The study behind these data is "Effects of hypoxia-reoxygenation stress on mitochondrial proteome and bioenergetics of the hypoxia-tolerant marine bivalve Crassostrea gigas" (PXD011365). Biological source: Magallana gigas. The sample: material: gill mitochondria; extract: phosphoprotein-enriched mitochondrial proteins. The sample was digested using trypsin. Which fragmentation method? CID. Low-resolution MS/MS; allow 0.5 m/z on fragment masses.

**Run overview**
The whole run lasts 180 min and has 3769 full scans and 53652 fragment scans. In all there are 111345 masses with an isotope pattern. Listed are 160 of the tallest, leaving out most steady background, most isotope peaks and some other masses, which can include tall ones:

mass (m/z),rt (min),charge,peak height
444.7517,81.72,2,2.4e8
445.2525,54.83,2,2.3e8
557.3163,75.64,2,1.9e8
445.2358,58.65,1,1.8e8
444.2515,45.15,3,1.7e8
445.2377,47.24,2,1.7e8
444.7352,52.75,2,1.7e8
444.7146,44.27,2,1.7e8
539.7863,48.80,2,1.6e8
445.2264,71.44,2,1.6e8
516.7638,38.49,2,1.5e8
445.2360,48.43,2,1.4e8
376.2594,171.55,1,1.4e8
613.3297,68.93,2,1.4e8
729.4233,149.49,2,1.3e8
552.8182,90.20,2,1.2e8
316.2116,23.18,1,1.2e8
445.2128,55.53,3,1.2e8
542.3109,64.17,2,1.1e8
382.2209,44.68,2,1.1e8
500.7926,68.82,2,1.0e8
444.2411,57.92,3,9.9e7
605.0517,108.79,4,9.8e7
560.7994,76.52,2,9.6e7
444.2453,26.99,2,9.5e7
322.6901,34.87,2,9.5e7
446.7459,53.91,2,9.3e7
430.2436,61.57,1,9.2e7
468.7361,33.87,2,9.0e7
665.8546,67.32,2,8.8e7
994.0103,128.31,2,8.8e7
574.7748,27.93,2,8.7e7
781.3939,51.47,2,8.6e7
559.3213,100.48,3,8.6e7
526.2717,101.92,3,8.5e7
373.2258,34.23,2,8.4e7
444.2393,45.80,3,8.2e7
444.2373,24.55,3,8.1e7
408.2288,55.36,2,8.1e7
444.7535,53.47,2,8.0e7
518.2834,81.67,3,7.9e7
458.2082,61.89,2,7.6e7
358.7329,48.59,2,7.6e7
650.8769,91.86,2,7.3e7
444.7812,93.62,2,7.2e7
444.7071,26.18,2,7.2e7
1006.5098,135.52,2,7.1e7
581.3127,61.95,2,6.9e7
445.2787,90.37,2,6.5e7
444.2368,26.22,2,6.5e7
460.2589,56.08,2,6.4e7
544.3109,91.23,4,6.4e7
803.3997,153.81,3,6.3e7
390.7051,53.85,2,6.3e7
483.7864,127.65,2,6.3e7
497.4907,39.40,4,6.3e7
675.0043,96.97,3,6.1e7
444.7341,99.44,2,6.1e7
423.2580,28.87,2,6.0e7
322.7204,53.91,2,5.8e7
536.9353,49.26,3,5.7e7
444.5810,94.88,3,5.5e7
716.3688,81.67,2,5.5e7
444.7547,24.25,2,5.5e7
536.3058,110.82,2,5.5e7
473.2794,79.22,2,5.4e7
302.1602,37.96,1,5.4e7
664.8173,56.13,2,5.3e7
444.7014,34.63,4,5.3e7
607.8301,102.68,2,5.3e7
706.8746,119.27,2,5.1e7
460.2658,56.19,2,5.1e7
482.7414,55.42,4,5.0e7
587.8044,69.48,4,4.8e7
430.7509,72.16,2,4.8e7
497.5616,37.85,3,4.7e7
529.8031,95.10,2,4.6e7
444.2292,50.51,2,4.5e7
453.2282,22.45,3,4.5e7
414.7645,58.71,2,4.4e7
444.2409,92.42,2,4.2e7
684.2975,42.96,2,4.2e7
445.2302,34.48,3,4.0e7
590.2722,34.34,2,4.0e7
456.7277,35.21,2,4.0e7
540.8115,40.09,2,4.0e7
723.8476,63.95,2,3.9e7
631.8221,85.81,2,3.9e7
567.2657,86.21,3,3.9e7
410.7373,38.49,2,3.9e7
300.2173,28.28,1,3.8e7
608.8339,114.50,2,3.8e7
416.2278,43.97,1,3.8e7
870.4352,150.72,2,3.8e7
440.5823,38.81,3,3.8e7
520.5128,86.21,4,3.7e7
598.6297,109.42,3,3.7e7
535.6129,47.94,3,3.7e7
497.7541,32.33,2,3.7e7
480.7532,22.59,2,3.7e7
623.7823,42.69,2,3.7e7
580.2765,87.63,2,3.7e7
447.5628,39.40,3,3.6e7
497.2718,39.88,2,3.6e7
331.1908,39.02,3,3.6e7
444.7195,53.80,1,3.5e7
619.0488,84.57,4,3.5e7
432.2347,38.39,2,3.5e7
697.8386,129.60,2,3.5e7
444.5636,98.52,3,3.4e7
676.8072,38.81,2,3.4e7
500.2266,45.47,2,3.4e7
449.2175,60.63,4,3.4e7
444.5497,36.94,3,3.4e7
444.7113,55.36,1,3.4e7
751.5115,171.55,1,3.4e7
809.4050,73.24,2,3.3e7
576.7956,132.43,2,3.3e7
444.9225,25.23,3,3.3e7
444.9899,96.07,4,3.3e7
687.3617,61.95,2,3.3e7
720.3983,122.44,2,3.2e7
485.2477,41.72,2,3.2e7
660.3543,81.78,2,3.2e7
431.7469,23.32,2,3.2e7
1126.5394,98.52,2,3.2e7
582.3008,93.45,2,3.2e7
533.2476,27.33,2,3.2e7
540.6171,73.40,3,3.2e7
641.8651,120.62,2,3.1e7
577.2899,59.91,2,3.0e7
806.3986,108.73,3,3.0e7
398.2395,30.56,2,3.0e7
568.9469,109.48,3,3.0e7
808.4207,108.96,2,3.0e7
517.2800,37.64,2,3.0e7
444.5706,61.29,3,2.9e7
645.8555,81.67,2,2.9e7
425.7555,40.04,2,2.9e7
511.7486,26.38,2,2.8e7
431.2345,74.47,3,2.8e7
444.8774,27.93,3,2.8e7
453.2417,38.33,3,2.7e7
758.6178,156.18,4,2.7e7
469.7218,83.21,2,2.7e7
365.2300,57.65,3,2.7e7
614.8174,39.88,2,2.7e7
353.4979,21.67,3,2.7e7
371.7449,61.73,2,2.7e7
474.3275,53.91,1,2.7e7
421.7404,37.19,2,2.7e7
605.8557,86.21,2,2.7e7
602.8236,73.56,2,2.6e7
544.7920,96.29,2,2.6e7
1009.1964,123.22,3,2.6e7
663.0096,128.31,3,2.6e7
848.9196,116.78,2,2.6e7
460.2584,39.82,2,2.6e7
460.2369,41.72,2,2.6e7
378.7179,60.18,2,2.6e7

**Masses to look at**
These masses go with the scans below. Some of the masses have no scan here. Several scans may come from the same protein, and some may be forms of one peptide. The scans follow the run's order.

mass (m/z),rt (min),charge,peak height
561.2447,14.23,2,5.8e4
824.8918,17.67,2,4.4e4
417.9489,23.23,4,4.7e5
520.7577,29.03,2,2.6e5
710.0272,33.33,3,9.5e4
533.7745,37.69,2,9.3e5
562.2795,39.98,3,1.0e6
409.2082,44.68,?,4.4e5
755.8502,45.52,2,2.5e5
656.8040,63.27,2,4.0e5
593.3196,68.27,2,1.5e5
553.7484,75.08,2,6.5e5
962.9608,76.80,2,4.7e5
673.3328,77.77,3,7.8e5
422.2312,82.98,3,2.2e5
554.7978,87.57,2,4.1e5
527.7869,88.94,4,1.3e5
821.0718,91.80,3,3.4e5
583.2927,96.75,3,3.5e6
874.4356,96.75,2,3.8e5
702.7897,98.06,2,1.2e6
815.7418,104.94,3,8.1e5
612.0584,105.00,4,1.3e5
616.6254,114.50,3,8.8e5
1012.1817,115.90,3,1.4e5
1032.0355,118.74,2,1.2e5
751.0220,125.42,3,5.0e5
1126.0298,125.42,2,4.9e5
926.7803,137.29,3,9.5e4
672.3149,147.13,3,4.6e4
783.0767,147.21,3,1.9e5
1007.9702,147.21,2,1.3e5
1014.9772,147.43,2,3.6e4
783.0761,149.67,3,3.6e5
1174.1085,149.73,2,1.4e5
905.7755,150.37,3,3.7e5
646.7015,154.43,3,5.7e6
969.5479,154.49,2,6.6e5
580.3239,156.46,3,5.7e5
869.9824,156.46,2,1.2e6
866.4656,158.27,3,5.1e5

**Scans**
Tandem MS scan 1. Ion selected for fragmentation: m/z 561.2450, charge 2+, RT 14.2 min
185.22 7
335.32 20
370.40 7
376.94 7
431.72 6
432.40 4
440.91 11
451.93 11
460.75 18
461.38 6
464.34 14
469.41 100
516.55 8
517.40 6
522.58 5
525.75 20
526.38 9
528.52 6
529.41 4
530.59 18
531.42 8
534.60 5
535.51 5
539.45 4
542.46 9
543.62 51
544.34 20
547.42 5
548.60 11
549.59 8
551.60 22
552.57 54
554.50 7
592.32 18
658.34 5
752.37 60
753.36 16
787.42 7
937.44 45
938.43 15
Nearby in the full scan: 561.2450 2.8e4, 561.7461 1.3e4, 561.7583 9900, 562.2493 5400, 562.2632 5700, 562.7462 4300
Candidate: ALGQC(+57.02)QEC(+57.02)R, 99%
Matched peaks: 469.41 = y7++, 752.37 = y5+, 552.57 = prec-H2O++, 937.44 = y7+, 525.75 = y8++, 335.32 = y2+, 592.32 = y4+, 753.36 = y5+ M+1, 938.43 = y7+ M+1, 464.34 = y3+, 440.91 = y6++, 376.94 = y5++, 787.42 = b7+, 185.22 = b2+, 370.40 = b4+, 431.72 = y6-H2O++, 658.34 = b6+

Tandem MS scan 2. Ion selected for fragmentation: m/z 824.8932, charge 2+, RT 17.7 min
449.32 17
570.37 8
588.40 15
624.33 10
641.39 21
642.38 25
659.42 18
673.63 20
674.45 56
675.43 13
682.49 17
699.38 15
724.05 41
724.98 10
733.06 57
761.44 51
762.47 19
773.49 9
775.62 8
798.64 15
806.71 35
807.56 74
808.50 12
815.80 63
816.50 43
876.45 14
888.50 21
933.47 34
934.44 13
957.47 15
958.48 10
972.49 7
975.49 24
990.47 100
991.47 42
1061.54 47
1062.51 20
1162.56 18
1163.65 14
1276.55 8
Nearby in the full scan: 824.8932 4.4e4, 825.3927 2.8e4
Candidate: AITSNTAGGDSPQSNTK, 99%
Matched peaks: 990.47 = y10+, 815.80 = prec-H2O++, 733.06 = y15++, 674.45 = y6+, 761.44 = y7+, 1061.54 = y11+, 991.47 = y10+ M+1, 933.47 = y9+, 642.38 = b7-NH3+, 975.49 = b11+, 641.39 = b7-H2O+, 888.50 = b10+, 1062.51 = y11+ M+1, 762.47 = y7+ M+1, 659.42 = b7+, 1162.56 = y12+, 449.32 = y4+, 682.49 = y14++, 588.40 = b6+, 699.38 = b8-NH3+, 957.47 = b11-H2O+, 1163.65 = y12+ M+1, 876.45 = y8+, 934.44 = y9+ M+1, 675.43 = y6+ M+1, 773.49 = b9+, 1276.55 = y13+, 570.37 = b6-H2O+, 972.49 = y10-H2O+

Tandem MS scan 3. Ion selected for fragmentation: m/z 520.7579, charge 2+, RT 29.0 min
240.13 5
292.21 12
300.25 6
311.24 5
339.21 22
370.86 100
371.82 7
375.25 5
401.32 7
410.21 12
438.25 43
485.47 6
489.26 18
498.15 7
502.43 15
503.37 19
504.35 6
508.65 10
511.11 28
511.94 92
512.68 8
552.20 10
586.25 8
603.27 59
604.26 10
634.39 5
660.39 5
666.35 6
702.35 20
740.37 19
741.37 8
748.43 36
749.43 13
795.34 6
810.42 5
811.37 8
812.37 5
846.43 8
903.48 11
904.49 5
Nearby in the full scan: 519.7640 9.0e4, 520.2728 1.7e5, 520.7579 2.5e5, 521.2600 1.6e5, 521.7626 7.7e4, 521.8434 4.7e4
Candidate: (-17.03)-QQVVNNEAR, 99%
Matched peaks: 511.94 = prec-H2O++, 603.27 = y5+, 438.25 = b4+, 339.21 = b3+, 702.35 = y6+, 489.26 = y4+, 410.21 = a4+, 552.20 = b5+, 604.26 = y5+ M+1, 586.25 = y5-NH3+, 401.32 = y7++, 795.34 = b7+, 666.35 = b6+, 240.13 = b2+, 311.24 = a3+, 375.25 = y3+

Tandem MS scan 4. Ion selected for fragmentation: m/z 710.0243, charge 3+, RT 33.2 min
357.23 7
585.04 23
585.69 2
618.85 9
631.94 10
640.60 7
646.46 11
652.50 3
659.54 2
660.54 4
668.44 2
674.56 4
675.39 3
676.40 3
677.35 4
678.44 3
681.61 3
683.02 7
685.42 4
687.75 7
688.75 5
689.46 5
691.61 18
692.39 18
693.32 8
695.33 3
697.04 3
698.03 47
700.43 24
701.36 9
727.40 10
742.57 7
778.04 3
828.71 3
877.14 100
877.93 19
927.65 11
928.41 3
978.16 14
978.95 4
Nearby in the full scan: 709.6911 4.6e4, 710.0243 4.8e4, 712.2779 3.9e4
Candidate: TATTPTATPTATPTSSPDRPR via the M+1 peak, 99%
Matched peaks: 877.14 = y17++, 585.04 = y17+++, 691.61 = y13++ or b15-H2O++, 978.16 = y19++, 927.65 = y18++, 727.40 = y6+, 618.85 = y18+++, 357.23 = b4-H2O+, 742.57 = y14++, 828.71 = y16++, 778.04 = y15++

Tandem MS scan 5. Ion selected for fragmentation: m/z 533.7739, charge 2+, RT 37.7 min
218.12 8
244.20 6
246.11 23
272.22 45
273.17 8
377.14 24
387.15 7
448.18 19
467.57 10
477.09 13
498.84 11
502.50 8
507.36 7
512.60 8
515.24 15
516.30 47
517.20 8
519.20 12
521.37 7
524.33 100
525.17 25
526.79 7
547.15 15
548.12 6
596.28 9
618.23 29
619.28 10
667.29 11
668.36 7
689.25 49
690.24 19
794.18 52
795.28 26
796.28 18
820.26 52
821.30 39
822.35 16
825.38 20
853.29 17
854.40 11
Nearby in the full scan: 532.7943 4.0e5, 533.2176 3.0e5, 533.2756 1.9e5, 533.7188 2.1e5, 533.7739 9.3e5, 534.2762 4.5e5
Candidate: GGVYALEMAR, 55%
Matched peaks: 524.33 = prec-H2O++, 377.14 = y3+ or b4+, 246.11 = y2+, 448.18 = b5+, 853.29 = y7+, 854.40 = y7+ M+1, 619.28 = y5+

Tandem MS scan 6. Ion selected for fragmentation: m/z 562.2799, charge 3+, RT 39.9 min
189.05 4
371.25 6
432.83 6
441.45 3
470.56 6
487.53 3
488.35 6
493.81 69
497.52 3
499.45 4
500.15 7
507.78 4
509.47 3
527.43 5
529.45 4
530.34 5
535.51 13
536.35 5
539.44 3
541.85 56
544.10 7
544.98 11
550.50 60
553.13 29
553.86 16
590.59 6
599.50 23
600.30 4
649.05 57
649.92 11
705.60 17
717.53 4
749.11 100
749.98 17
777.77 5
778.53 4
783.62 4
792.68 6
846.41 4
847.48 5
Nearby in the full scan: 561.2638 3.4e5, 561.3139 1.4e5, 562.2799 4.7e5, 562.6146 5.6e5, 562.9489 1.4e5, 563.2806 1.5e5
Candidate: TSSIVQETQGHDNIR, 99%
Matched peaks: 749.11 = y13++, 649.05 = y11++, 599.50 = y10++, 705.60 = y12++, 535.51 = y9++, 488.35 = b5+, 371.25 = b4-H2O+, 792.68 = y14++, 846.41 = b8+, 189.05 = b2+

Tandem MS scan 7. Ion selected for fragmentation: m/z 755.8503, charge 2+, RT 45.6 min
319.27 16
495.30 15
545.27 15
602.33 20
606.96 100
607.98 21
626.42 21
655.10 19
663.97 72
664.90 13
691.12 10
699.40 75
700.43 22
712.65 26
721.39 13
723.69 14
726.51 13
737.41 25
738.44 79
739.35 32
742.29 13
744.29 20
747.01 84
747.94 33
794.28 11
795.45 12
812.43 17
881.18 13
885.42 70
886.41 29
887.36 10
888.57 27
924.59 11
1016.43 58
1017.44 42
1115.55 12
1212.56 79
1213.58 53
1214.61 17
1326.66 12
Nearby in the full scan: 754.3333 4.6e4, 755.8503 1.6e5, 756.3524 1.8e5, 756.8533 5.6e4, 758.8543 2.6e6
Candidate: SPNPVMEGPGPEGSR, 99%
Matched peaks: 606.96 = y12++, 747.01 = prec-H2O++, 1212.56 = y12+, 699.40 = y7+, 663.97 = y13++, 885.42 = y9+, 1016.43 = y10+, 1213.58 = y12+ M+1, 1017.44 = y10+ M+1, 886.41 = y9+ M+1, 712.65 = y14++, 737.41 = b7-H2O+, 700.43 = y7+ M+1, 626.42 = b6+, 602.33 = y6+, 812.43 = b8+, 319.27 = y3+, 495.30 = b5+, 545.27 = y5+, 795.45 = b8-NH3+, 1115.55 = y11+, 1326.66 = y13+

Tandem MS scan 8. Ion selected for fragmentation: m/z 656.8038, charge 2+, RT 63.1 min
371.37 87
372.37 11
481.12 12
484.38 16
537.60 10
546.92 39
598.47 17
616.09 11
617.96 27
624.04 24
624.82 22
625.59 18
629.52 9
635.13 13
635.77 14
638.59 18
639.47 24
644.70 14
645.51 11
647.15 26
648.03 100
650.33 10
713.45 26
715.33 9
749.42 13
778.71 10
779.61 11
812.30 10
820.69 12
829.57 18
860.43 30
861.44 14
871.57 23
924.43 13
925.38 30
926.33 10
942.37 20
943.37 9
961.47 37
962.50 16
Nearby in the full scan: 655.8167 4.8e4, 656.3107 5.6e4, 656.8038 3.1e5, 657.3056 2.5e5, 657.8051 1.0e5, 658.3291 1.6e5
Candidate: YGMTM(+15.99)DNLPVR, 99%
Matched peaks: 648.03 = prec-H2O++, 371.37 = y3+, 546.92 = y9++, 961.47 = y8+, 925.38 = b8-NH3+, 860.43 = y7+, 713.45 = y6+, 942.37 = b8+, 598.47 = y5+, 962.50 = y8+ M+1, 484.38 = y4+, 861.44 = y7+ M+1, 924.43 = b8-H2O+, 372.37 = y3+ M+1, 812.30 = b7-NH3+, 926.33 = b8-NH3+ M+1, 715.33 = b6+, 943.37 = b8+ M+1

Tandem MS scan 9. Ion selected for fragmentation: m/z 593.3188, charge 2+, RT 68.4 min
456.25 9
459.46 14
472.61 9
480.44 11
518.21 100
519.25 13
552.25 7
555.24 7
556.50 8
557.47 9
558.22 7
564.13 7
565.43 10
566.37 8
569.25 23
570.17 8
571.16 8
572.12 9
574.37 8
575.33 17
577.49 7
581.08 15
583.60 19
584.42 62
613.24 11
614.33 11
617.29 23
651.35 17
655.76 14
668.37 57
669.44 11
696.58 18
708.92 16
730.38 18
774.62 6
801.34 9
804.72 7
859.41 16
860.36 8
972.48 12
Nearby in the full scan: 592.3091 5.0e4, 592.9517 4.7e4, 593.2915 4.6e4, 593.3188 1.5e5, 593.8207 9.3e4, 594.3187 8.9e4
Candidate: VNIELVPC(+57.02)NK, 99%
Matched peaks: 518.21 = y4+, 584.42 = prec-H2O++, 668.37 = b6+, 617.29 = y5+, 569.25 = b5+, 730.38 = y6+, 651.35 = b6-NH3+, 859.41 = y7+, 519.25 = y4+ M+1, 972.48 = y8+, 669.44 = b6+ M+1, 456.25 = b4+, 570.17 = b5+ M+1, 860.36 = y7+ M+1, 552.25 = b5-NH3+

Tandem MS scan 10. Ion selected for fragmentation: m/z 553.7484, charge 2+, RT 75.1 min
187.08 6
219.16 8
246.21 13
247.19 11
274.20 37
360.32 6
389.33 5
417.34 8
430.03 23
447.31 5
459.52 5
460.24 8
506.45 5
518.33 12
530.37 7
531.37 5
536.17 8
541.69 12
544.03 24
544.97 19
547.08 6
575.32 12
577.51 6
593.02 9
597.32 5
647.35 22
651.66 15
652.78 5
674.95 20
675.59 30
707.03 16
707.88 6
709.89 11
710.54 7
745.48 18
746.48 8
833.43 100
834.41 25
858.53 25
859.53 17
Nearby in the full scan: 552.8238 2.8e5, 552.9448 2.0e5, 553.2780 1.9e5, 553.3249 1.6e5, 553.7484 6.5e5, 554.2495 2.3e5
Candidate: SWWEENAGK, 99%
Matched peaks: 833.43 = y7+, 274.20 = b2+, 834.41 = y7+ M+1, 647.35 = y6+, 246.21 = a2+, 518.33 = y5+, 460.24 = b3+, 417.34 = y7++, 187.08 = y2-NH3+, 389.33 = y4+

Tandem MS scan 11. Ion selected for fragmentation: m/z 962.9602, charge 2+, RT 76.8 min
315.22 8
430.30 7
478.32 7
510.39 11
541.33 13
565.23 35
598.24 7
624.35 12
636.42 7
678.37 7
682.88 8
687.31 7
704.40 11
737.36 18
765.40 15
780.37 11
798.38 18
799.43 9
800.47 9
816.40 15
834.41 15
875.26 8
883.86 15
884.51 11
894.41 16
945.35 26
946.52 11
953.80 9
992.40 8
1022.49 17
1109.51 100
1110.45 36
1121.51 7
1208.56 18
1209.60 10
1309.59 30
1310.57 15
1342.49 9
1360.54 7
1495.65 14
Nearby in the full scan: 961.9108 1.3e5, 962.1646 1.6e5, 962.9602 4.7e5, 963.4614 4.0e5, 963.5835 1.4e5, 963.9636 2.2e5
Candidate: ASVGDGETVSQESISMTVK, 99%
Matched peaks: 1109.51 = y10+, 1110.45 = y10+ M+1, 565.23 = y5+, 1309.59 = y12+, 798.38 = b9-H2O+, 1208.56 = y11+, 1022.49 = y9+, 894.41 = y8+, 1310.57 = y12+ M+1, 883.86 = y17++, 765.40 = y7+, 834.41 = y16++, 816.40 = b9+, 1495.65 = y14+, 1209.60 = y11+ M+1, 799.43 = b9-H2O+ M+1, 1342.49 = b14-H2O+, 953.80 = prec-H2O++, 315.22 = b4+, 1360.54 = b14+, 430.30 = b5+, 678.37 = y6+, 598.24 = b7-H2O+, 478.32 = y4+

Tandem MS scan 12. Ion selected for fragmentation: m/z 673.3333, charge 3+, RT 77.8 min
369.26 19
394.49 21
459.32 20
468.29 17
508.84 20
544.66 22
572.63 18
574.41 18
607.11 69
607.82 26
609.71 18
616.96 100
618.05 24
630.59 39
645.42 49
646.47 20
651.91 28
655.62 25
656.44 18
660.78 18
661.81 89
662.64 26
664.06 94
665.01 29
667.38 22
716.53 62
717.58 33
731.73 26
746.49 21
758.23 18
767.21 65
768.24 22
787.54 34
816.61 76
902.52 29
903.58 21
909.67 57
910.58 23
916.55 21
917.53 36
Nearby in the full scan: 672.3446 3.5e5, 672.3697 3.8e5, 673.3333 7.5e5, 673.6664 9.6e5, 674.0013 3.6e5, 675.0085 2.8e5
Candidate: EAGEVAKDMANDAAADALKK, 99%
Matched peaks: 816.61 = y16++, 767.21 = y15++, 716.53 = y7+, 909.67 = y18++, 645.42 = y6+, 630.59 = y19+++, 787.54 = y8+, 717.58 = y7+ M+1, 902.52 = y9+, 651.91 = b13++, 731.73 = y14++, 544.66 = y11++ or y16+++, 394.49 = y8++, 903.58 = y9+ M+1, 646.47 = y6+ M+1, 508.84 = y10++, 459.32 = y4+, 369.26 = b4-H2O+, 609.71 = y12++, 574.41 = y5+, 468.29 = b5-H2O+

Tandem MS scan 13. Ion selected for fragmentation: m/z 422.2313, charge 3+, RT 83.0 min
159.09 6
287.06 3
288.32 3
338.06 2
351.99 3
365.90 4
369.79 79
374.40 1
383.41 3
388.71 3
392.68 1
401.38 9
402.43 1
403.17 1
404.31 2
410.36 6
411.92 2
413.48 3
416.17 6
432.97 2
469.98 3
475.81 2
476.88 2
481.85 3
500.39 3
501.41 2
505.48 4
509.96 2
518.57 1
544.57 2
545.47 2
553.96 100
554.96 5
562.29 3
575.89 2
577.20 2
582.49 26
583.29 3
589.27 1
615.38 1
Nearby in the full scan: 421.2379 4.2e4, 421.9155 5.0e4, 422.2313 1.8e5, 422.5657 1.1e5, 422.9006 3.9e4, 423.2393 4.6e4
Candidate: TGPAHWDVLLR, 99%
Matched peaks: 553.96 = y9++, 369.79 = y9+++, 582.49 = y10++, 401.38 = y3+, 505.48 = y8++, 469.98 = y7++, 500.39 = y4+, 288.32 = y2+, 402.43 = y3+ M+1

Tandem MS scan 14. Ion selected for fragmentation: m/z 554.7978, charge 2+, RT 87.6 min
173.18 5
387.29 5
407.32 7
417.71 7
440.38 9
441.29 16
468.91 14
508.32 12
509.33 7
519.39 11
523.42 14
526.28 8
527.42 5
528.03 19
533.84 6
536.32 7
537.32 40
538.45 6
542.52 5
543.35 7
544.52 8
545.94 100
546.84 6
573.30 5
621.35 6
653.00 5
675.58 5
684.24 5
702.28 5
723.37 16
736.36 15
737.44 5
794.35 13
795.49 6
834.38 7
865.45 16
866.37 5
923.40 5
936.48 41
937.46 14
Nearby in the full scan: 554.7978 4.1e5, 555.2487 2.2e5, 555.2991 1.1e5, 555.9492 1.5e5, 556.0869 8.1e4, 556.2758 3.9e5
Candidate: ATAEDLTFLK, 99%
Matched peaks: 545.94 = prec-H2O++, 936.48 = y8+, 865.45 = y7+, 736.36 = y6+, 937.46 = y8+ M+1, 468.91 = y8++, 508.32 = y4+, 519.39 = y9++, 407.32 = y3+, 621.35 = y5+, 702.28 = b7+, 684.24 = b7-H2O+, 737.44 = y6+ M+1, 173.18 = b2+, 866.37 = y7+ M+1, 573.30 = a6+

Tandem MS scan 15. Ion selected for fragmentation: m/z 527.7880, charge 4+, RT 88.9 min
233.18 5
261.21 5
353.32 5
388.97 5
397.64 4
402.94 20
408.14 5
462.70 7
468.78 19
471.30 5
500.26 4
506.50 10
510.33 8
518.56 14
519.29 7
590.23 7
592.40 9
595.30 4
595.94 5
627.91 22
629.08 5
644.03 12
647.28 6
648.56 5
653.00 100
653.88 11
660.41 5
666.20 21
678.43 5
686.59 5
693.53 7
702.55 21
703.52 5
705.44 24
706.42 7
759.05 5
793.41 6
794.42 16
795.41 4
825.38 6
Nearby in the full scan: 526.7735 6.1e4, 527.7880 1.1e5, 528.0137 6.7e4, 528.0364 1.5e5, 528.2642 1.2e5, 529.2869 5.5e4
Candidate: IHLVELVDTN(+0.98)GEKDVNIAK, 45%; IHLVELVDTNGEKDVN(+0.98)IAK, 40%
Matched peaks under the best match: 653.00 = y12++, 705.44 = b6+, 702.55 = y13++, 402.94 = b7++, 468.78 = y13+++, 644.03 = y12-H2O++, 506.50 = y14+++, 592.40 = b5+, 706.42 = b6+ M+1, 759.05 = y14++, 233.18 = b2-H2O+, 353.32 = b6++, 595.30 = y11++

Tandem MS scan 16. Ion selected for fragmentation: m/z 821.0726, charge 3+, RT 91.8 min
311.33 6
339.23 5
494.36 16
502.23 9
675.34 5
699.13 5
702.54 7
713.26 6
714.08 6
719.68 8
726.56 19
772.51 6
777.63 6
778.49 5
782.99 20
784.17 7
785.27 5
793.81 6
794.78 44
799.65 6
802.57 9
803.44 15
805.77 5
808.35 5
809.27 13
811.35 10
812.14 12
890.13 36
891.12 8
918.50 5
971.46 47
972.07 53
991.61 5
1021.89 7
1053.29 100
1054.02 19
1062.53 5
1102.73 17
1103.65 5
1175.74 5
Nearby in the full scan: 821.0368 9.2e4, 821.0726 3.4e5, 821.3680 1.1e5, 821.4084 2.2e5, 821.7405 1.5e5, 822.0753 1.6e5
Candidate: EGAVYYDVIYQNRPTM(+15.99)PLTSK, 90%
Matched peaks: 1053.29 = y17++, 971.46 = y16++, 890.13 = y15++, 782.99 = y13++, 726.56 = y12++, 1102.73 = y18++, 502.23 = b5-H2O+, 702.54 = y17+++, 339.23 = b4-H2O+, 675.34 = y6-NH3+

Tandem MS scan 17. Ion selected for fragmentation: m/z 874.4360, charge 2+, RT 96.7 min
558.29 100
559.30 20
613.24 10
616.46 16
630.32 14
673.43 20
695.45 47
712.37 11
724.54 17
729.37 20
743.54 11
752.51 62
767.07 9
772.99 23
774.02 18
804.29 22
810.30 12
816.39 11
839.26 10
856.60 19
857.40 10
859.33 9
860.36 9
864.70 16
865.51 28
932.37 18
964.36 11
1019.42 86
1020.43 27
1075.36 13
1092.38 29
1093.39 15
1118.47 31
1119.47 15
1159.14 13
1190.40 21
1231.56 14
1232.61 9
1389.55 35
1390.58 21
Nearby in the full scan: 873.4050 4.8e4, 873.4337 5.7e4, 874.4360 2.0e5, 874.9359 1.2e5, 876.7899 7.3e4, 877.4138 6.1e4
Candidate: SNVTDLVSQMDPTGKR, 99%
Matched peaks: 558.29 = y5+, 1019.42 = y9+, 1118.47 = y10+, 865.51 = prec-H2O++, 1020.43 = y9+ M+1, 804.29 = y7+, 1190.40 = b11+, 729.37 = b7+, 559.30 = y5+ M+1, 673.43 = y6+, 932.37 = y8+, 724.54 = y13++, 616.46 = y11++, 1119.47 = y10+ M+1, 630.32 = b6+, 1231.56 = y11+, 1075.36 = b10+, 816.39 = b8+, 712.37 = b7-NH3+, 613.24 = b6-NH3+, 1232.61 = y11+ M+1

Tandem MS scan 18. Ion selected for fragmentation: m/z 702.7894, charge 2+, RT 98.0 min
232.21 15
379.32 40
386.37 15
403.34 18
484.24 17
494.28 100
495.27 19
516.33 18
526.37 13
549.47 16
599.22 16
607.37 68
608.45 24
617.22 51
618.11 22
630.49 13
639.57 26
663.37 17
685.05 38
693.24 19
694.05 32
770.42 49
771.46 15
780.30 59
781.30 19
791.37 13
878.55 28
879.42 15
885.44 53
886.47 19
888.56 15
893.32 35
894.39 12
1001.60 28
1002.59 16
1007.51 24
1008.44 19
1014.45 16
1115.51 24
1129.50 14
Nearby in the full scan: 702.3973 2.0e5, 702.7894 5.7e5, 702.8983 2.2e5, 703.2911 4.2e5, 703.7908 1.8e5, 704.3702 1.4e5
Candidate: EC(+57.02)TEDYLDFGR, 99%
Matched peaks: 494.28 = y4+, 607.37 = y5+, 780.30 = b6-H2O+, 885.44 = y7+, 617.22 = b5-H2O+, 770.42 = y6+, 379.32 = y3+, 893.32 = b7-H2O+, 694.05 = prec-H2O++, 1115.51 = y9+, 608.45 = y5+ M+1, 618.11 = b5-H2O+ M+1, 781.30 = b6-H2O+ M+1, 495.27 = y4+ M+1, 886.47 = y7+ M+1, 1014.45 = y8+, 549.47 = y9-H2O++, 232.21 = y2+, 771.46 = y6+ M+1, 894.39 = b7-H2O+ M+1

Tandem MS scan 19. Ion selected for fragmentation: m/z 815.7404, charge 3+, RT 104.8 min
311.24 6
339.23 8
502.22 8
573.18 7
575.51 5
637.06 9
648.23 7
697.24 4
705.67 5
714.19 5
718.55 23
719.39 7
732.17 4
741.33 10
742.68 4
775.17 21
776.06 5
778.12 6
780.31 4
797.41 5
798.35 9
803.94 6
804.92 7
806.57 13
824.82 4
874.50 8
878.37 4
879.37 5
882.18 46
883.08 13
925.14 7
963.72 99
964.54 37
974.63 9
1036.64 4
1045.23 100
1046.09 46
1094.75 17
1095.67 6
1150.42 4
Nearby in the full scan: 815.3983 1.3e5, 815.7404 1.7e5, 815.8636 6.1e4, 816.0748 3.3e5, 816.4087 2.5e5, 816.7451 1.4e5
Against scan 16, the neutral mass is about 16.00 Da lighter. Shifted by that mass, divided by the ion's charge: scan 16's y12++ to 718.55, y13++ to 775.17, y15++ to 882.18, y16++ to 963.72, y17++ to 1045.23.
Candidate: EGAVYYDVIYQNRPTMPLTSK, 99%
Matched peaks: 1045.23 = y17++, 963.72 = y16++, 882.18 = y15++, 718.55 = y12++, 775.17 = y13++, 1094.75 = y18++, 798.35 = b7+, 637.06 = y11++, 874.50 = y8+, 502.22 = b5-H2O+, 879.37 = b8-H2O+, 697.24 = y17+++, 780.31 = b7-H2O+

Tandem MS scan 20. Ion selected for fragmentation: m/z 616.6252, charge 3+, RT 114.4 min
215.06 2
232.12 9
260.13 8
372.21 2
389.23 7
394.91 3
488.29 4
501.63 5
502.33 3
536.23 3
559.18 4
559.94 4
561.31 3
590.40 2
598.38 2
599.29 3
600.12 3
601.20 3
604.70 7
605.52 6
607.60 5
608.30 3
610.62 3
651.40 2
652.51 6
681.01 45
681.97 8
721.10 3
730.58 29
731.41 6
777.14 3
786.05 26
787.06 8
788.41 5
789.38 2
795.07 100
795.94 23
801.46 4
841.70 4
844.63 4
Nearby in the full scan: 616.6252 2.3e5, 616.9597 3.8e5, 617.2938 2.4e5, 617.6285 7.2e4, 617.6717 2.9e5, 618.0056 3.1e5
Candidate: C(+57.02)VEVGWDTLHDEFIK, 99%
Matched peaks: 795.07 = y13++ or b13++, 681.01 = y11++, 730.58 = y12++, 786.05 = b13-H2O++ or y13-H2O++, 232.12 = a2+, 260.13 = y2+ or b2+, 652.51 = y10++, 788.41 = y6+, 844.63 = y14++, 488.29 = b4+, 536.23 = y4+, 599.29 = b10++, 789.38 = y6+ M+1, 651.40 = y5+

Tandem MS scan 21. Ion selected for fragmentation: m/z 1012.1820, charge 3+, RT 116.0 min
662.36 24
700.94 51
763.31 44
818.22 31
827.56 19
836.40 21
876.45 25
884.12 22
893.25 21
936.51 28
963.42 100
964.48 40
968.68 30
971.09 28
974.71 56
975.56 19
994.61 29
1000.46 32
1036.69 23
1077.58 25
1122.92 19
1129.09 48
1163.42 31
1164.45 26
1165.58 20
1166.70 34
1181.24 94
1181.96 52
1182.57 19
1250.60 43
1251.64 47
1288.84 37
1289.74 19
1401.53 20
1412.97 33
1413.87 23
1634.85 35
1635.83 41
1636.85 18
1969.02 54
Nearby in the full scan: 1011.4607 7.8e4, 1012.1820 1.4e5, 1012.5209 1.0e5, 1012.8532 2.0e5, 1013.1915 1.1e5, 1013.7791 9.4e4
Candidate: IPTFSQPSIYHEPSSISSISLTESALSR, 90%
Matched peaks: 963.42 = y9+, 1181.24 = y22++, 974.71 = y27+++, 700.94 = b12++, 1251.64 = b23++, 763.31 = y7+, 1250.60 = y12+, 1635.83 = y16+ M+1, 964.48 = y9+ M+1, 1288.84 = y24++, 1634.85 = y16+, 1412.97 = y26++, 818.22 = y16++, 1163.42 = y11+, 936.51 = b17++, 971.09 = b18-H2O++, 1164.45 = y11+ M+1, 876.45 = y8+, 662.36 = y6+, 1036.69 = b19++, 884.12 = b16-H2O++, 893.25 = b16++, 836.40 = b15++, 827.56 = b15-H2O++

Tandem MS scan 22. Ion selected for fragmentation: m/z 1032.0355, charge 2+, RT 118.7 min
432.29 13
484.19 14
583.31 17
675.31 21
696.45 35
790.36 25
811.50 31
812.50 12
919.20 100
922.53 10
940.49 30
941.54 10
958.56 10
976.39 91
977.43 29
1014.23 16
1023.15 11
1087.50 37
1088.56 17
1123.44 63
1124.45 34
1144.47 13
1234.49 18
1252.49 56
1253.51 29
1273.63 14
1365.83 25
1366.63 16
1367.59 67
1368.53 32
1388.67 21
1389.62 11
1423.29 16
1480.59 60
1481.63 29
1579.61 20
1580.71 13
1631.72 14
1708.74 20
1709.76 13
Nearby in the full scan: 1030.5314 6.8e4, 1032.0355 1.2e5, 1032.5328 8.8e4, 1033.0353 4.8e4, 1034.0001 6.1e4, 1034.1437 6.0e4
Candidate: IIKEVLDEFGEDQDTLAK, 99%
Matched peaks: 919.20 = y16++ or y8+, 976.39 = y9+, 1367.59 = y12+, 1123.44 = y10+, 1480.59 = y13+, 1252.49 = y11+, 1087.50 = b9+, 696.45 = b6+, 1124.45 = y10+ M+1, 1368.53 = y12+ M+1, 811.50 = b7+, 940.49 = b8+, 1481.63 = y13+ M+1, 977.43 = y9+ M+1, 1253.51 = y11+ M+1, 790.36 = y7+, 1388.67 = b12+, 675.31 = y6+, 1579.61 = y14+, 1708.74 = y15+, 1234.49 = y11-H2O+, 1088.56 = b9+ M+1, 583.31 = b5+, 1273.63 = b11+, 484.19 = b4+, 1631.72 = b14+, 1709.76 = y15+ M+1, 432.29 = y4+, 1580.71 = y14+ M+1, 1144.47 = b10+, 812.50 = b7+ M+1, 1389.62 = b12+ M+1, 1023.15 = prec-H2O++, 941.54 = b8+ M+1, 922.53 = b8-H2O+

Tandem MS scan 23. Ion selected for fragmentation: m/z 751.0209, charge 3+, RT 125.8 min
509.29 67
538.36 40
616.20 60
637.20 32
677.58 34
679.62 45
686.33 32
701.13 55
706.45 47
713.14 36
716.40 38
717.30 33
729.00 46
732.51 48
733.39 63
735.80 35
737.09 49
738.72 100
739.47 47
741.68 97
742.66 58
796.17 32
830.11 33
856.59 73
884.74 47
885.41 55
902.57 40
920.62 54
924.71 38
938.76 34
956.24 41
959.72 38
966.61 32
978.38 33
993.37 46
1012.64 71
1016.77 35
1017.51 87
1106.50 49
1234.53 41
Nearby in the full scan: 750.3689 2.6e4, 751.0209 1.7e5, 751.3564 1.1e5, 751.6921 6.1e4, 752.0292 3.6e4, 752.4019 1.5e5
Candidate: DYDGSVEQVIQPSGIDWGGTK, 90%
Matched peaks: 1017.51 = y10+, 509.29 = y10++, 1106.50 = b10+, 993.37 = b9+, 679.62 = y13++, 1234.53 = b11+, 637.20 = b6+

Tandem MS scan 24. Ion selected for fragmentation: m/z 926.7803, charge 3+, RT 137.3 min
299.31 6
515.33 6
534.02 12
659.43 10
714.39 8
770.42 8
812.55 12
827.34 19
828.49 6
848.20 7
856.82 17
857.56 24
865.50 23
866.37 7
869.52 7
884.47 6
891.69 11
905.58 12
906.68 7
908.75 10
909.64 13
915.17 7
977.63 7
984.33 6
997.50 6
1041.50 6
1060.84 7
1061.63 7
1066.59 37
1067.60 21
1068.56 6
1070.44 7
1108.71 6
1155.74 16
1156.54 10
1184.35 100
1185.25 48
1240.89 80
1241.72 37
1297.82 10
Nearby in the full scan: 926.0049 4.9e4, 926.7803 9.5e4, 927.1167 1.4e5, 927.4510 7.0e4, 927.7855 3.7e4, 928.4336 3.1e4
Candidate: no confident match

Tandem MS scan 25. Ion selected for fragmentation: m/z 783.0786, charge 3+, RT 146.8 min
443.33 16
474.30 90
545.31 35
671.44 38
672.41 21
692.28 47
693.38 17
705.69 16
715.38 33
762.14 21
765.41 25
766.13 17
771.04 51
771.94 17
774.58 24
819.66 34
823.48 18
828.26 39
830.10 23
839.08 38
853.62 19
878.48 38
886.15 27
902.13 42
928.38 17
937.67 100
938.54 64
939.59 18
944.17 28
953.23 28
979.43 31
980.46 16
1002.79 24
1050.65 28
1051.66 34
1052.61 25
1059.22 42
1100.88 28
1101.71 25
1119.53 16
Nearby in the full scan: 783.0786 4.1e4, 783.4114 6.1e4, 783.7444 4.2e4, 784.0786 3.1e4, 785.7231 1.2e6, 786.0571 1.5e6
Candidate: MVLVDLPGIISTETSVM(+15.99)APETK, 99%
Matched peaks: 937.67 = b18++, 474.30 = y4+, 692.28 = y6+, 1059.22 = y20++, 902.13 = b17++, 828.26 = b16++, 671.44 = b6+, 839.08 = y16++, 878.48 = y8+, 545.31 = y5+, 819.66 = b16-H2O++, 1051.66 = b10+, 979.43 = y9+, 953.23 = y18++, 944.17 = y18-H2O++, 1052.61 = b10+ M+1, 1002.79 = y19++, 830.10 = y16-H2O++, 762.14 = y14++, 672.41 = b6+ M+1, 693.38 = y6+ M+1, 980.46 = y9+ M+1, 705.69 = y13++, 443.33 = b4+

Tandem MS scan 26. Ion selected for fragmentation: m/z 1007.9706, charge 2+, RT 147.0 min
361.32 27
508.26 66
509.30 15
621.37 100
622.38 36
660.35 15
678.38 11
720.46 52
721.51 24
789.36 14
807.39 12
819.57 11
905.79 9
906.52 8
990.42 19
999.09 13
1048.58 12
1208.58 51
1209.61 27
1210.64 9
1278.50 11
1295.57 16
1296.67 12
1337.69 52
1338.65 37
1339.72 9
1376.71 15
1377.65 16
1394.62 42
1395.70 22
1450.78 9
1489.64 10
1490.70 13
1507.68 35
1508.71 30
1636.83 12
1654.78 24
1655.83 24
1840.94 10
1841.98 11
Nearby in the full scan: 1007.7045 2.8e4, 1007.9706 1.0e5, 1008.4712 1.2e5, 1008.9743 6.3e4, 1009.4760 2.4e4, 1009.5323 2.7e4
Candidate: GFTDSGLEC(+57.02)NDVVLFWR, 99%
Matched peaks: 621.37 = y4+, 508.26 = y3+ or b5+, 720.46 = y5+, 1337.69 = y10+, 1208.58 = y9+, 1394.62 = b13+, 1338.65 = y10+ M+1, 622.38 = y4+ M+1, 1507.68 = y12+ or b14+, 361.32 = y2+, 1209.61 = y9+ M+1, 721.51 = y5+ M+1, 1655.83 = b15+ M+1, 1654.78 = b15+, 1395.70 = b13+ M+1, 1295.57 = b12+, 1377.65 = b13-NH3+, 1376.71 = b13-H2O+, 660.35 = b7-H2O+, 789.36 = b8-H2O+, 1490.70 = b14-NH3+ or y12-NH3+, 999.09 = prec-H2O++, 1636.83 = b15-H2O+, 1048.58 = y8+, 807.39 = b8+, 1296.67 = b12+ M+1, 1841.98 = b16+ M+1, 819.57 = y6+, 678.38 = b7+, 1278.50 = b12-NH3+, 1840.94 = b16+, 1489.64 = b14-H2O+, 1450.78 = y11+

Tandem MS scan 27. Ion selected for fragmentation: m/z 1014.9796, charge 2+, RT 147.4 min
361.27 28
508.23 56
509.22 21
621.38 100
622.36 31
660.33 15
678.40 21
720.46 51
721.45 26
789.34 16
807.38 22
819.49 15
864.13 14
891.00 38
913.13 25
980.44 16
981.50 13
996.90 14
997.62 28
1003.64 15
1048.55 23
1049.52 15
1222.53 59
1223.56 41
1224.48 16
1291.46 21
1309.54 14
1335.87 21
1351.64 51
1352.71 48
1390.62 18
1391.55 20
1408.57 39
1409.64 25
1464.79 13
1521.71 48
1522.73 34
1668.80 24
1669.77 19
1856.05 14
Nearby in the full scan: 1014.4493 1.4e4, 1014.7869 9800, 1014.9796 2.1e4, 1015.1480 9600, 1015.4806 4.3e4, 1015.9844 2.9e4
Relative to scan 26, this peptide measures about 14.02 Da heavier. Recurring here: that scan's b7+, b8+, y2+, y4+, y5+, y6+ and y8+. Shifted by that mass: that scan's b12+ to 1309.54, b13+ to 1408.57, b15+ to 1668.80, y9+ to 1222.53, y10+ to 1351.64.
Candidate: GFTDSGLEC(+71.04)NDVVLFWR, 90%
Matched peaks: 621.38 = y4+, 1222.53 = y9+, 508.23 = b5+ or y3+, 720.46 = y5+, 1351.64 = y10+, 1521.71 = y12+ or b14+, 1352.71 = y10+ M+1, 1223.56 = y9+ M+1, 1408.57 = b13+, 622.36 = y4+ M+1, 361.27 = y2+, 721.45 = y5+ M+1, 913.13 = y15++, 1409.64 = b13+ M+1, 1668.80 = b15+, 1048.55 = y8+, 807.38 = b8+, 678.40 = b7+, 1291.46 = b12-H2O+, 1391.55 = b13-NH3+, 1669.77 = b15+ M+1, 1390.62 = b13-H2O+, 789.34 = b8-H2O+, 660.33 = b7-H2O+, 1049.52 = y8+ M+1, 819.49 = y6+, 1309.54 = b12+, 1464.79 = y11+

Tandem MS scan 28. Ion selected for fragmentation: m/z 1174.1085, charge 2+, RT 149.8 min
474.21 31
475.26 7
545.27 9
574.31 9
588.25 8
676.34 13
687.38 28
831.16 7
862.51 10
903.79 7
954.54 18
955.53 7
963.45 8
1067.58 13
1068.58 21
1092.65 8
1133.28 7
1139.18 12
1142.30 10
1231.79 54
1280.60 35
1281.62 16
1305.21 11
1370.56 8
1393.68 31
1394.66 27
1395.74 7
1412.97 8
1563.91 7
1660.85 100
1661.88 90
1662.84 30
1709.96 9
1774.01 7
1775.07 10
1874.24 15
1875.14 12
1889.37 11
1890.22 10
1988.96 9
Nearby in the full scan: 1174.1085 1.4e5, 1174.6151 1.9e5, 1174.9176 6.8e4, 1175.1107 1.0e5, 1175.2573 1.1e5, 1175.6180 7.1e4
Candidate: M(+15.99)VLVDLPGIISTETSVMAPETK, 99%
Matched peaks: 1660.85 = y16+, 1661.88 = y16+ M+1, 1280.60 = y12+, 474.21 = y4+, 1393.68 = y13+, 687.38 = b6+, 1394.66 = y13+ M+1, 954.54 = b9+, 1281.62 = y12+ M+1, 1067.58 = b10+, 676.34 = y6+, 862.51 = y8+, 574.31 = b5+, 545.27 = y5+, 588.25 = y11-H2O++, 963.45 = y9+, 1092.65 = y10+, 475.26 = y4+ M+1, 955.53 = b9+ M+1, 1563.91 = y15+, 1774.01 = y17+, 831.16 = y16++

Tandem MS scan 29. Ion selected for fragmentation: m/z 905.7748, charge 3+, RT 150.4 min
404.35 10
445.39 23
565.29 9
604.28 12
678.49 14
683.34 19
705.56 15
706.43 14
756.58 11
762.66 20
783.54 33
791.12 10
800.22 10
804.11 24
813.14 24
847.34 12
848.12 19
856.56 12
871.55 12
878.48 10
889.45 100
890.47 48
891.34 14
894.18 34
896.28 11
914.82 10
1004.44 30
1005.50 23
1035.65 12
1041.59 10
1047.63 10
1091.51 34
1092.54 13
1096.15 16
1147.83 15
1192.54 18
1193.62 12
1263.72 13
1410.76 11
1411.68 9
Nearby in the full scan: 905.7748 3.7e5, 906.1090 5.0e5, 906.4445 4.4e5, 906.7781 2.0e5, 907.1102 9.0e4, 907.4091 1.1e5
Candidate: DISPDGTHIVDLFLTSDPSTSINDR, 99%
Matched peaks: 889.45 = y8+, 1091.51 = y10+, 783.54 = y14++, 1004.44 = y9+, 804.11 = b15-H2O++, 813.14 = b15++, 1005.50 = y9+ M+1, 445.39 = y8++, 1192.54 = y11+, 1092.54 = y10+ M+1, 1263.72 = b12+, 856.56 = b16++, 604.28 = y5+, 1193.62 = y11+ M+1, 1035.65 = b10+, 1410.76 = b13+, 1047.63 = b20-H2O++, 404.35 = y3+, 1411.68 = b13+ M+1

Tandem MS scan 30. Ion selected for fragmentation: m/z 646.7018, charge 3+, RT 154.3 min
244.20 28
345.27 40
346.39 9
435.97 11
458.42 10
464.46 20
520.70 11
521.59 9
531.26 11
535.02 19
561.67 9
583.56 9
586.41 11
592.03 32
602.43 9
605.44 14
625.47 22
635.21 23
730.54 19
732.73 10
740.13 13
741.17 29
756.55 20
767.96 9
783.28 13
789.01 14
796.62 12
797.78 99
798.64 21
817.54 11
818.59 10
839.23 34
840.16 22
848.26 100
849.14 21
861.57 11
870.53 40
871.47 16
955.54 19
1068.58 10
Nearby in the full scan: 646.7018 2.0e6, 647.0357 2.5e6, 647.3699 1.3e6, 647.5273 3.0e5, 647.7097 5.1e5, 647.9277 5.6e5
Candidate: AKGDILDEIINLGQLTPK, 90%
Matched peaks: 848.26 = b16++, 797.78 = b15++, 870.53 = y8+, 345.27 = y3+, 839.23 = b16-H2O++, 592.03 = b11++, 741.17 = b14++, 244.20 = y2+, 625.47 = y6-H2O+, 756.55 = y7+, 535.02 = b10++, 955.54 = b9+, 871.47 = y8+ M+1, 435.97 = y8++, 586.41 = y5+, 1068.58 = b10+, 458.42 = y4+

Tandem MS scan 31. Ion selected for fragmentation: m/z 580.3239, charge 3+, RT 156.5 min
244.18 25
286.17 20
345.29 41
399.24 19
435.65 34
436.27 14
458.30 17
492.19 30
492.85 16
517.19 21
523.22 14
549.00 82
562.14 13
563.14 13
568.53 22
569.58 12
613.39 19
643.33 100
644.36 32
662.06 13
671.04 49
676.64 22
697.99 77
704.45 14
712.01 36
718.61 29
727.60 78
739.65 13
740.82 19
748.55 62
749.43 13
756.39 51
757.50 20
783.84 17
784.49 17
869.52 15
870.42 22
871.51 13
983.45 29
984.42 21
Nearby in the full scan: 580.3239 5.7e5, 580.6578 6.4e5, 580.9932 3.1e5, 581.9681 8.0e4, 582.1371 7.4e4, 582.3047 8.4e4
Compared with scan 30, the neutral mass is about 199.13 Da lighter. Shared peaks include that scan's y2+, y3+, y4+ and y8+. Moved by the same mass, divided by the ion's charge: that scan's b10+ to 869.52 (b8+ here), b15++ to 697.99 (b13++ here), b16++ to 748.55 (b14++ here).
Candidate: GDILDEIINLGQLTPK, 99%
Matched peaks: 643.33 = y6+ or b6+, 549.00 = y10++ or b10++, 727.60 = y13++, 697.99 = b13++, 748.55 = b14++, 756.39 = y7+ or b7+, 671.04 = y12++, 345.29 = y3+, 435.65 = y8++ or b8++, 492.19 = b9++ or y9++, 983.45 = b9+ or y9+, 718.61 = y13-H2O++, 244.18 = y2+, 568.53 = b11-H2O++ or y5-H2O+, 870.42 = y8+, 286.17 = b3+, 399.24 = b4+, 613.39 = y11++, 783.84 = y14++, 458.30 = y4+, 869.52 = b8+, 662.06 = y12-H2O++, 871.51 = y8+ M+1

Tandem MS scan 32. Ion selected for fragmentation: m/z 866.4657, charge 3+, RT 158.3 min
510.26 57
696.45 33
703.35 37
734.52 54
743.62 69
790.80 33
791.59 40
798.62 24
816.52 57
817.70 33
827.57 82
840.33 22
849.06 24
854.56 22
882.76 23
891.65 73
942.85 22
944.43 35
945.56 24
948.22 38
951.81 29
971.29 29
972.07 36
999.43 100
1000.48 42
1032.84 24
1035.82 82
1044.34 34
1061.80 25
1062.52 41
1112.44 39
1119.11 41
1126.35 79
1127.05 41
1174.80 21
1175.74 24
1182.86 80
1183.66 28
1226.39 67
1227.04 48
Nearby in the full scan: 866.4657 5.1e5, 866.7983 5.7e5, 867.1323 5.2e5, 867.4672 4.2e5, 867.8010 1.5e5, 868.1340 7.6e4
Candidate: TFILEVLKPVEDTLEC(+71.04)SVYLSK, 70%
Matched peaks: 999.43 = y8+, 827.57 = y14++, 1182.86 = b20++, 1126.35 = b19++, 891.65 = y15++, 743.62 = b13++, 1226.39 = b21++, 816.52 = b7+, 510.26 = y4+, 1000.48 = y8+ M+1, 1062.52 = y18++, 1112.44 = y9+, 948.22 = y16++, 703.35 = b6+, 944.43 = b8+, 1044.34 = b18++, 817.70 = b7+ M+1, 696.45 = y6+, 951.81 = b16++, 945.56 = b8+ M+1, 942.85 = b16-H2O++ or b16-NH3++

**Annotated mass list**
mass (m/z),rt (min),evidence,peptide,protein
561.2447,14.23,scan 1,ALGQC(+57.02)QEC(+57.02)R,"Dynamin-like GTPase OPA1, mitochondrial (K1QAA1)"
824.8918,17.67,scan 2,AITSNTAGGDSPQSNTK,Tudor domain-containing protein (A0A8W8N9B0)
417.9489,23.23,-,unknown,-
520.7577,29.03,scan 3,(-17.03)-QQVVNNEAR,"Dynamin-like GTPase OPA1, mitochondrial (K1QAA1)"
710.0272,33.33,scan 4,TATTPTATPTATPTSSPDRPR via the M+1 peak,Tudor domain-containing protein (A0A8W8N9B0)
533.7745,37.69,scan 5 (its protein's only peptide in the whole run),GGVYALEMAR (uncertain),"Uncharacterized protein (A0A8W8IAK8), if the peptide is right (rests on one peptide)"
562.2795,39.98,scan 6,TSSIVQETQGHDNIR,Coronin (A0A8W8L228)
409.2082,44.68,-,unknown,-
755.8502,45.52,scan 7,SPNPVMEGPGPEGSR,Coronin (A0A8W8L228)
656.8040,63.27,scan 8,YGMTM(+15.99)DNLPVR,Uncharacterized protein (K1R4R5)
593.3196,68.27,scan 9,VNIELVPC(+57.02)NK,Kinesin-like protein 6 (A0A8W8N6P7)
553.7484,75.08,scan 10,SWWEENAGK,"Dynamin-like GTPase OPA1, mitochondrial (K1QAA1)"
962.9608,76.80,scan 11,ASVGDGETVSQESISMTVK,"Dynamin-like GTPase OPA1, mitochondrial (K1QAA1)"
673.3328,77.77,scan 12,EAGEVAKDMANDAAADALKK,Receptor expression-enhancing protein (A0A8W8HL97)
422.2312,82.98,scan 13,TGPAHWDVLLR,omega-amidase (A0A8W8MGV4)
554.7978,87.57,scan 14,ATAEDLTFLK,Kinesin-like protein 6 (A0A8W8N6P7)
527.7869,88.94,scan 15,IHLVELVDTN(+0.98)GEKDVNIAK (site uncertain),Tudor domain-containing protein (A0A8W8NTU7)
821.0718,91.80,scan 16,EGAVYYDVIYQNRPTM(+15.99)PLTSK,Galectin-4 (K1QS74)
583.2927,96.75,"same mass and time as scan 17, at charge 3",SNVTDLVSQMDPTGKR,"Dynamin-like GTPase OPA1, mitochondrial (K1QAA1)"
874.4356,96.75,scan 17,SNVTDLVSQMDPTGKR,"Dynamin-like GTPase OPA1, mitochondrial (K1QAA1)"
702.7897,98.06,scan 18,EC(+57.02)TEDYLDFGR,Heat shock 70 kDa protein 12B (A0A8W8L1B7)
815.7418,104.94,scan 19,EGAVYYDVIYQNRPTMPLTSK,Galectin-4 (K1QS74)
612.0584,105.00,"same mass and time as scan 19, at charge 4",EGAVYYDVIYQNRPTMPLTSK,Galectin-4 (K1QS74)
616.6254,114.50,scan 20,C(+57.02)VEVGWDTLHDEFIK,"Dynamin-like GTPase OPA1, mitochondrial (K1QAA1)"
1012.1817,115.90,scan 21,IPTFSQPSIYHEPSSISSISLTESALSR,Hyccin (A0A8W8KP09)
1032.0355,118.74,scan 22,IIKEVLDEFGEDQDTLAK,"Dynamin-like GTPase OPA1, mitochondrial (K1QAA1)"
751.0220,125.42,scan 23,DYDGSVEQVIQPSGIDWGGTK,Heat shock 70 kDa protein 12B (A0A8W8L1B7)
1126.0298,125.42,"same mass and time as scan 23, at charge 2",DYDGSVEQVIQPSGIDWGGTK,Heat shock 70 kDa protein 12B (A0A8W8L1B7)
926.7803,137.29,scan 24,unknown,-
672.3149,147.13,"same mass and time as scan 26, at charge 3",GFTDSGLEC(+57.02)NDVVLFWR,"Dynamin-like GTPase OPA1, mitochondrial (K1QAA1)"
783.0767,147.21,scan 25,MVLVDLPGIISTETSVM(+15.99)APETK,"Dynamin-like GTPase OPA1, mitochondrial (K1QAA1)"
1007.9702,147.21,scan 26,GFTDSGLEC(+57.02)NDVVLFWR,"Dynamin-like GTPase OPA1, mitochondrial (K1QAA1)"
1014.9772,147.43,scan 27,GFTDSGLEC(+71.04)NDVVLFWR,"Dynamin-like GTPase OPA1, mitochondrial (K1QAA1)"
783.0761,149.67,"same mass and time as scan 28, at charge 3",M(+15.99)VLVDLPGIISTETSVMAPETK,"Dynamin-like GTPase OPA1, mitochondrial (K1QAA1)"
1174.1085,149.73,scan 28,M(+15.99)VLVDLPGIISTETSVMAPETK,"Dynamin-like GTPase OPA1, mitochondrial (K1QAA1)"
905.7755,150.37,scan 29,DISPDGTHIVDLFLTSDPSTSINDR,Tudor domain-containing protein (A0A8W8N9B0)
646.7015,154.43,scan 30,AKGDILDEIINLGQLTPK,"Dynamin-like GTPase OPA1, mitochondrial (K1QAA1)"
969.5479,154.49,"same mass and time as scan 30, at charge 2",AKGDILDEIINLGQLTPK,"Dynamin-like GTPase OPA1, mitochondrial (K1QAA1)"
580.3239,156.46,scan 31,GDILDEIINLGQLTPK,"Dynamin-like GTPase OPA1, mitochondrial (K1QAA1)"
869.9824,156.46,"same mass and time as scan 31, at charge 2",GDILDEIINLGQLTPK,"Dynamin-like GTPase OPA1, mitochondrial (K1QAA1)"
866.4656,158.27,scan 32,TFILEVLKPVEDTLEC(+71.04)SVYLSK (uncertain),"Heat shock 70 kDa protein 12B (A0A8W8L1B7), if the peptide is right"

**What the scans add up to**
- Scans 1, 3, 10, 11, 17, 20, 22, 25, 26, 27, 28, 30 and 31: 11 peptides of Dynamin-like GTPase OPA1, mitochondrial (CGI_10012557, K1QAA1, Magallana gigas). These scans cover residues 184-192, 401-419, 426-447, 478-493, 629-646, 701-715, 882-890, 899-915, 929-937 and 942-959 of its 993 residues.
- Scans 2, 4 and 29: 3 peptides of Tudor domain-containing protein (A0A8W8N9B0, Magallana gigas). These scans cover residues 72-109 and 281-305 of its 943 residues.
- Scans 6 and 7: 2 peptides of Coronin (A0A8W8L228, Magallana gigas). These scans cover residues 125-139 and 622-636 of its 878 residues.
- Scans 9 and 14: 2 peptides of Kinesin-like protein 6 (A0A8W8N6P7, Magallana gigas). These scans cover residues 716-725 and 804-813 of its 1036 residues.
- Scans 18 and 23: 2 peptides of Heat shock 70 kDa protein 12B (A0A8W8L1B7, Magallana gigas). These scans cover residues 266-286 and 310-320 of its 615 residues. Scan 32 may belong here too.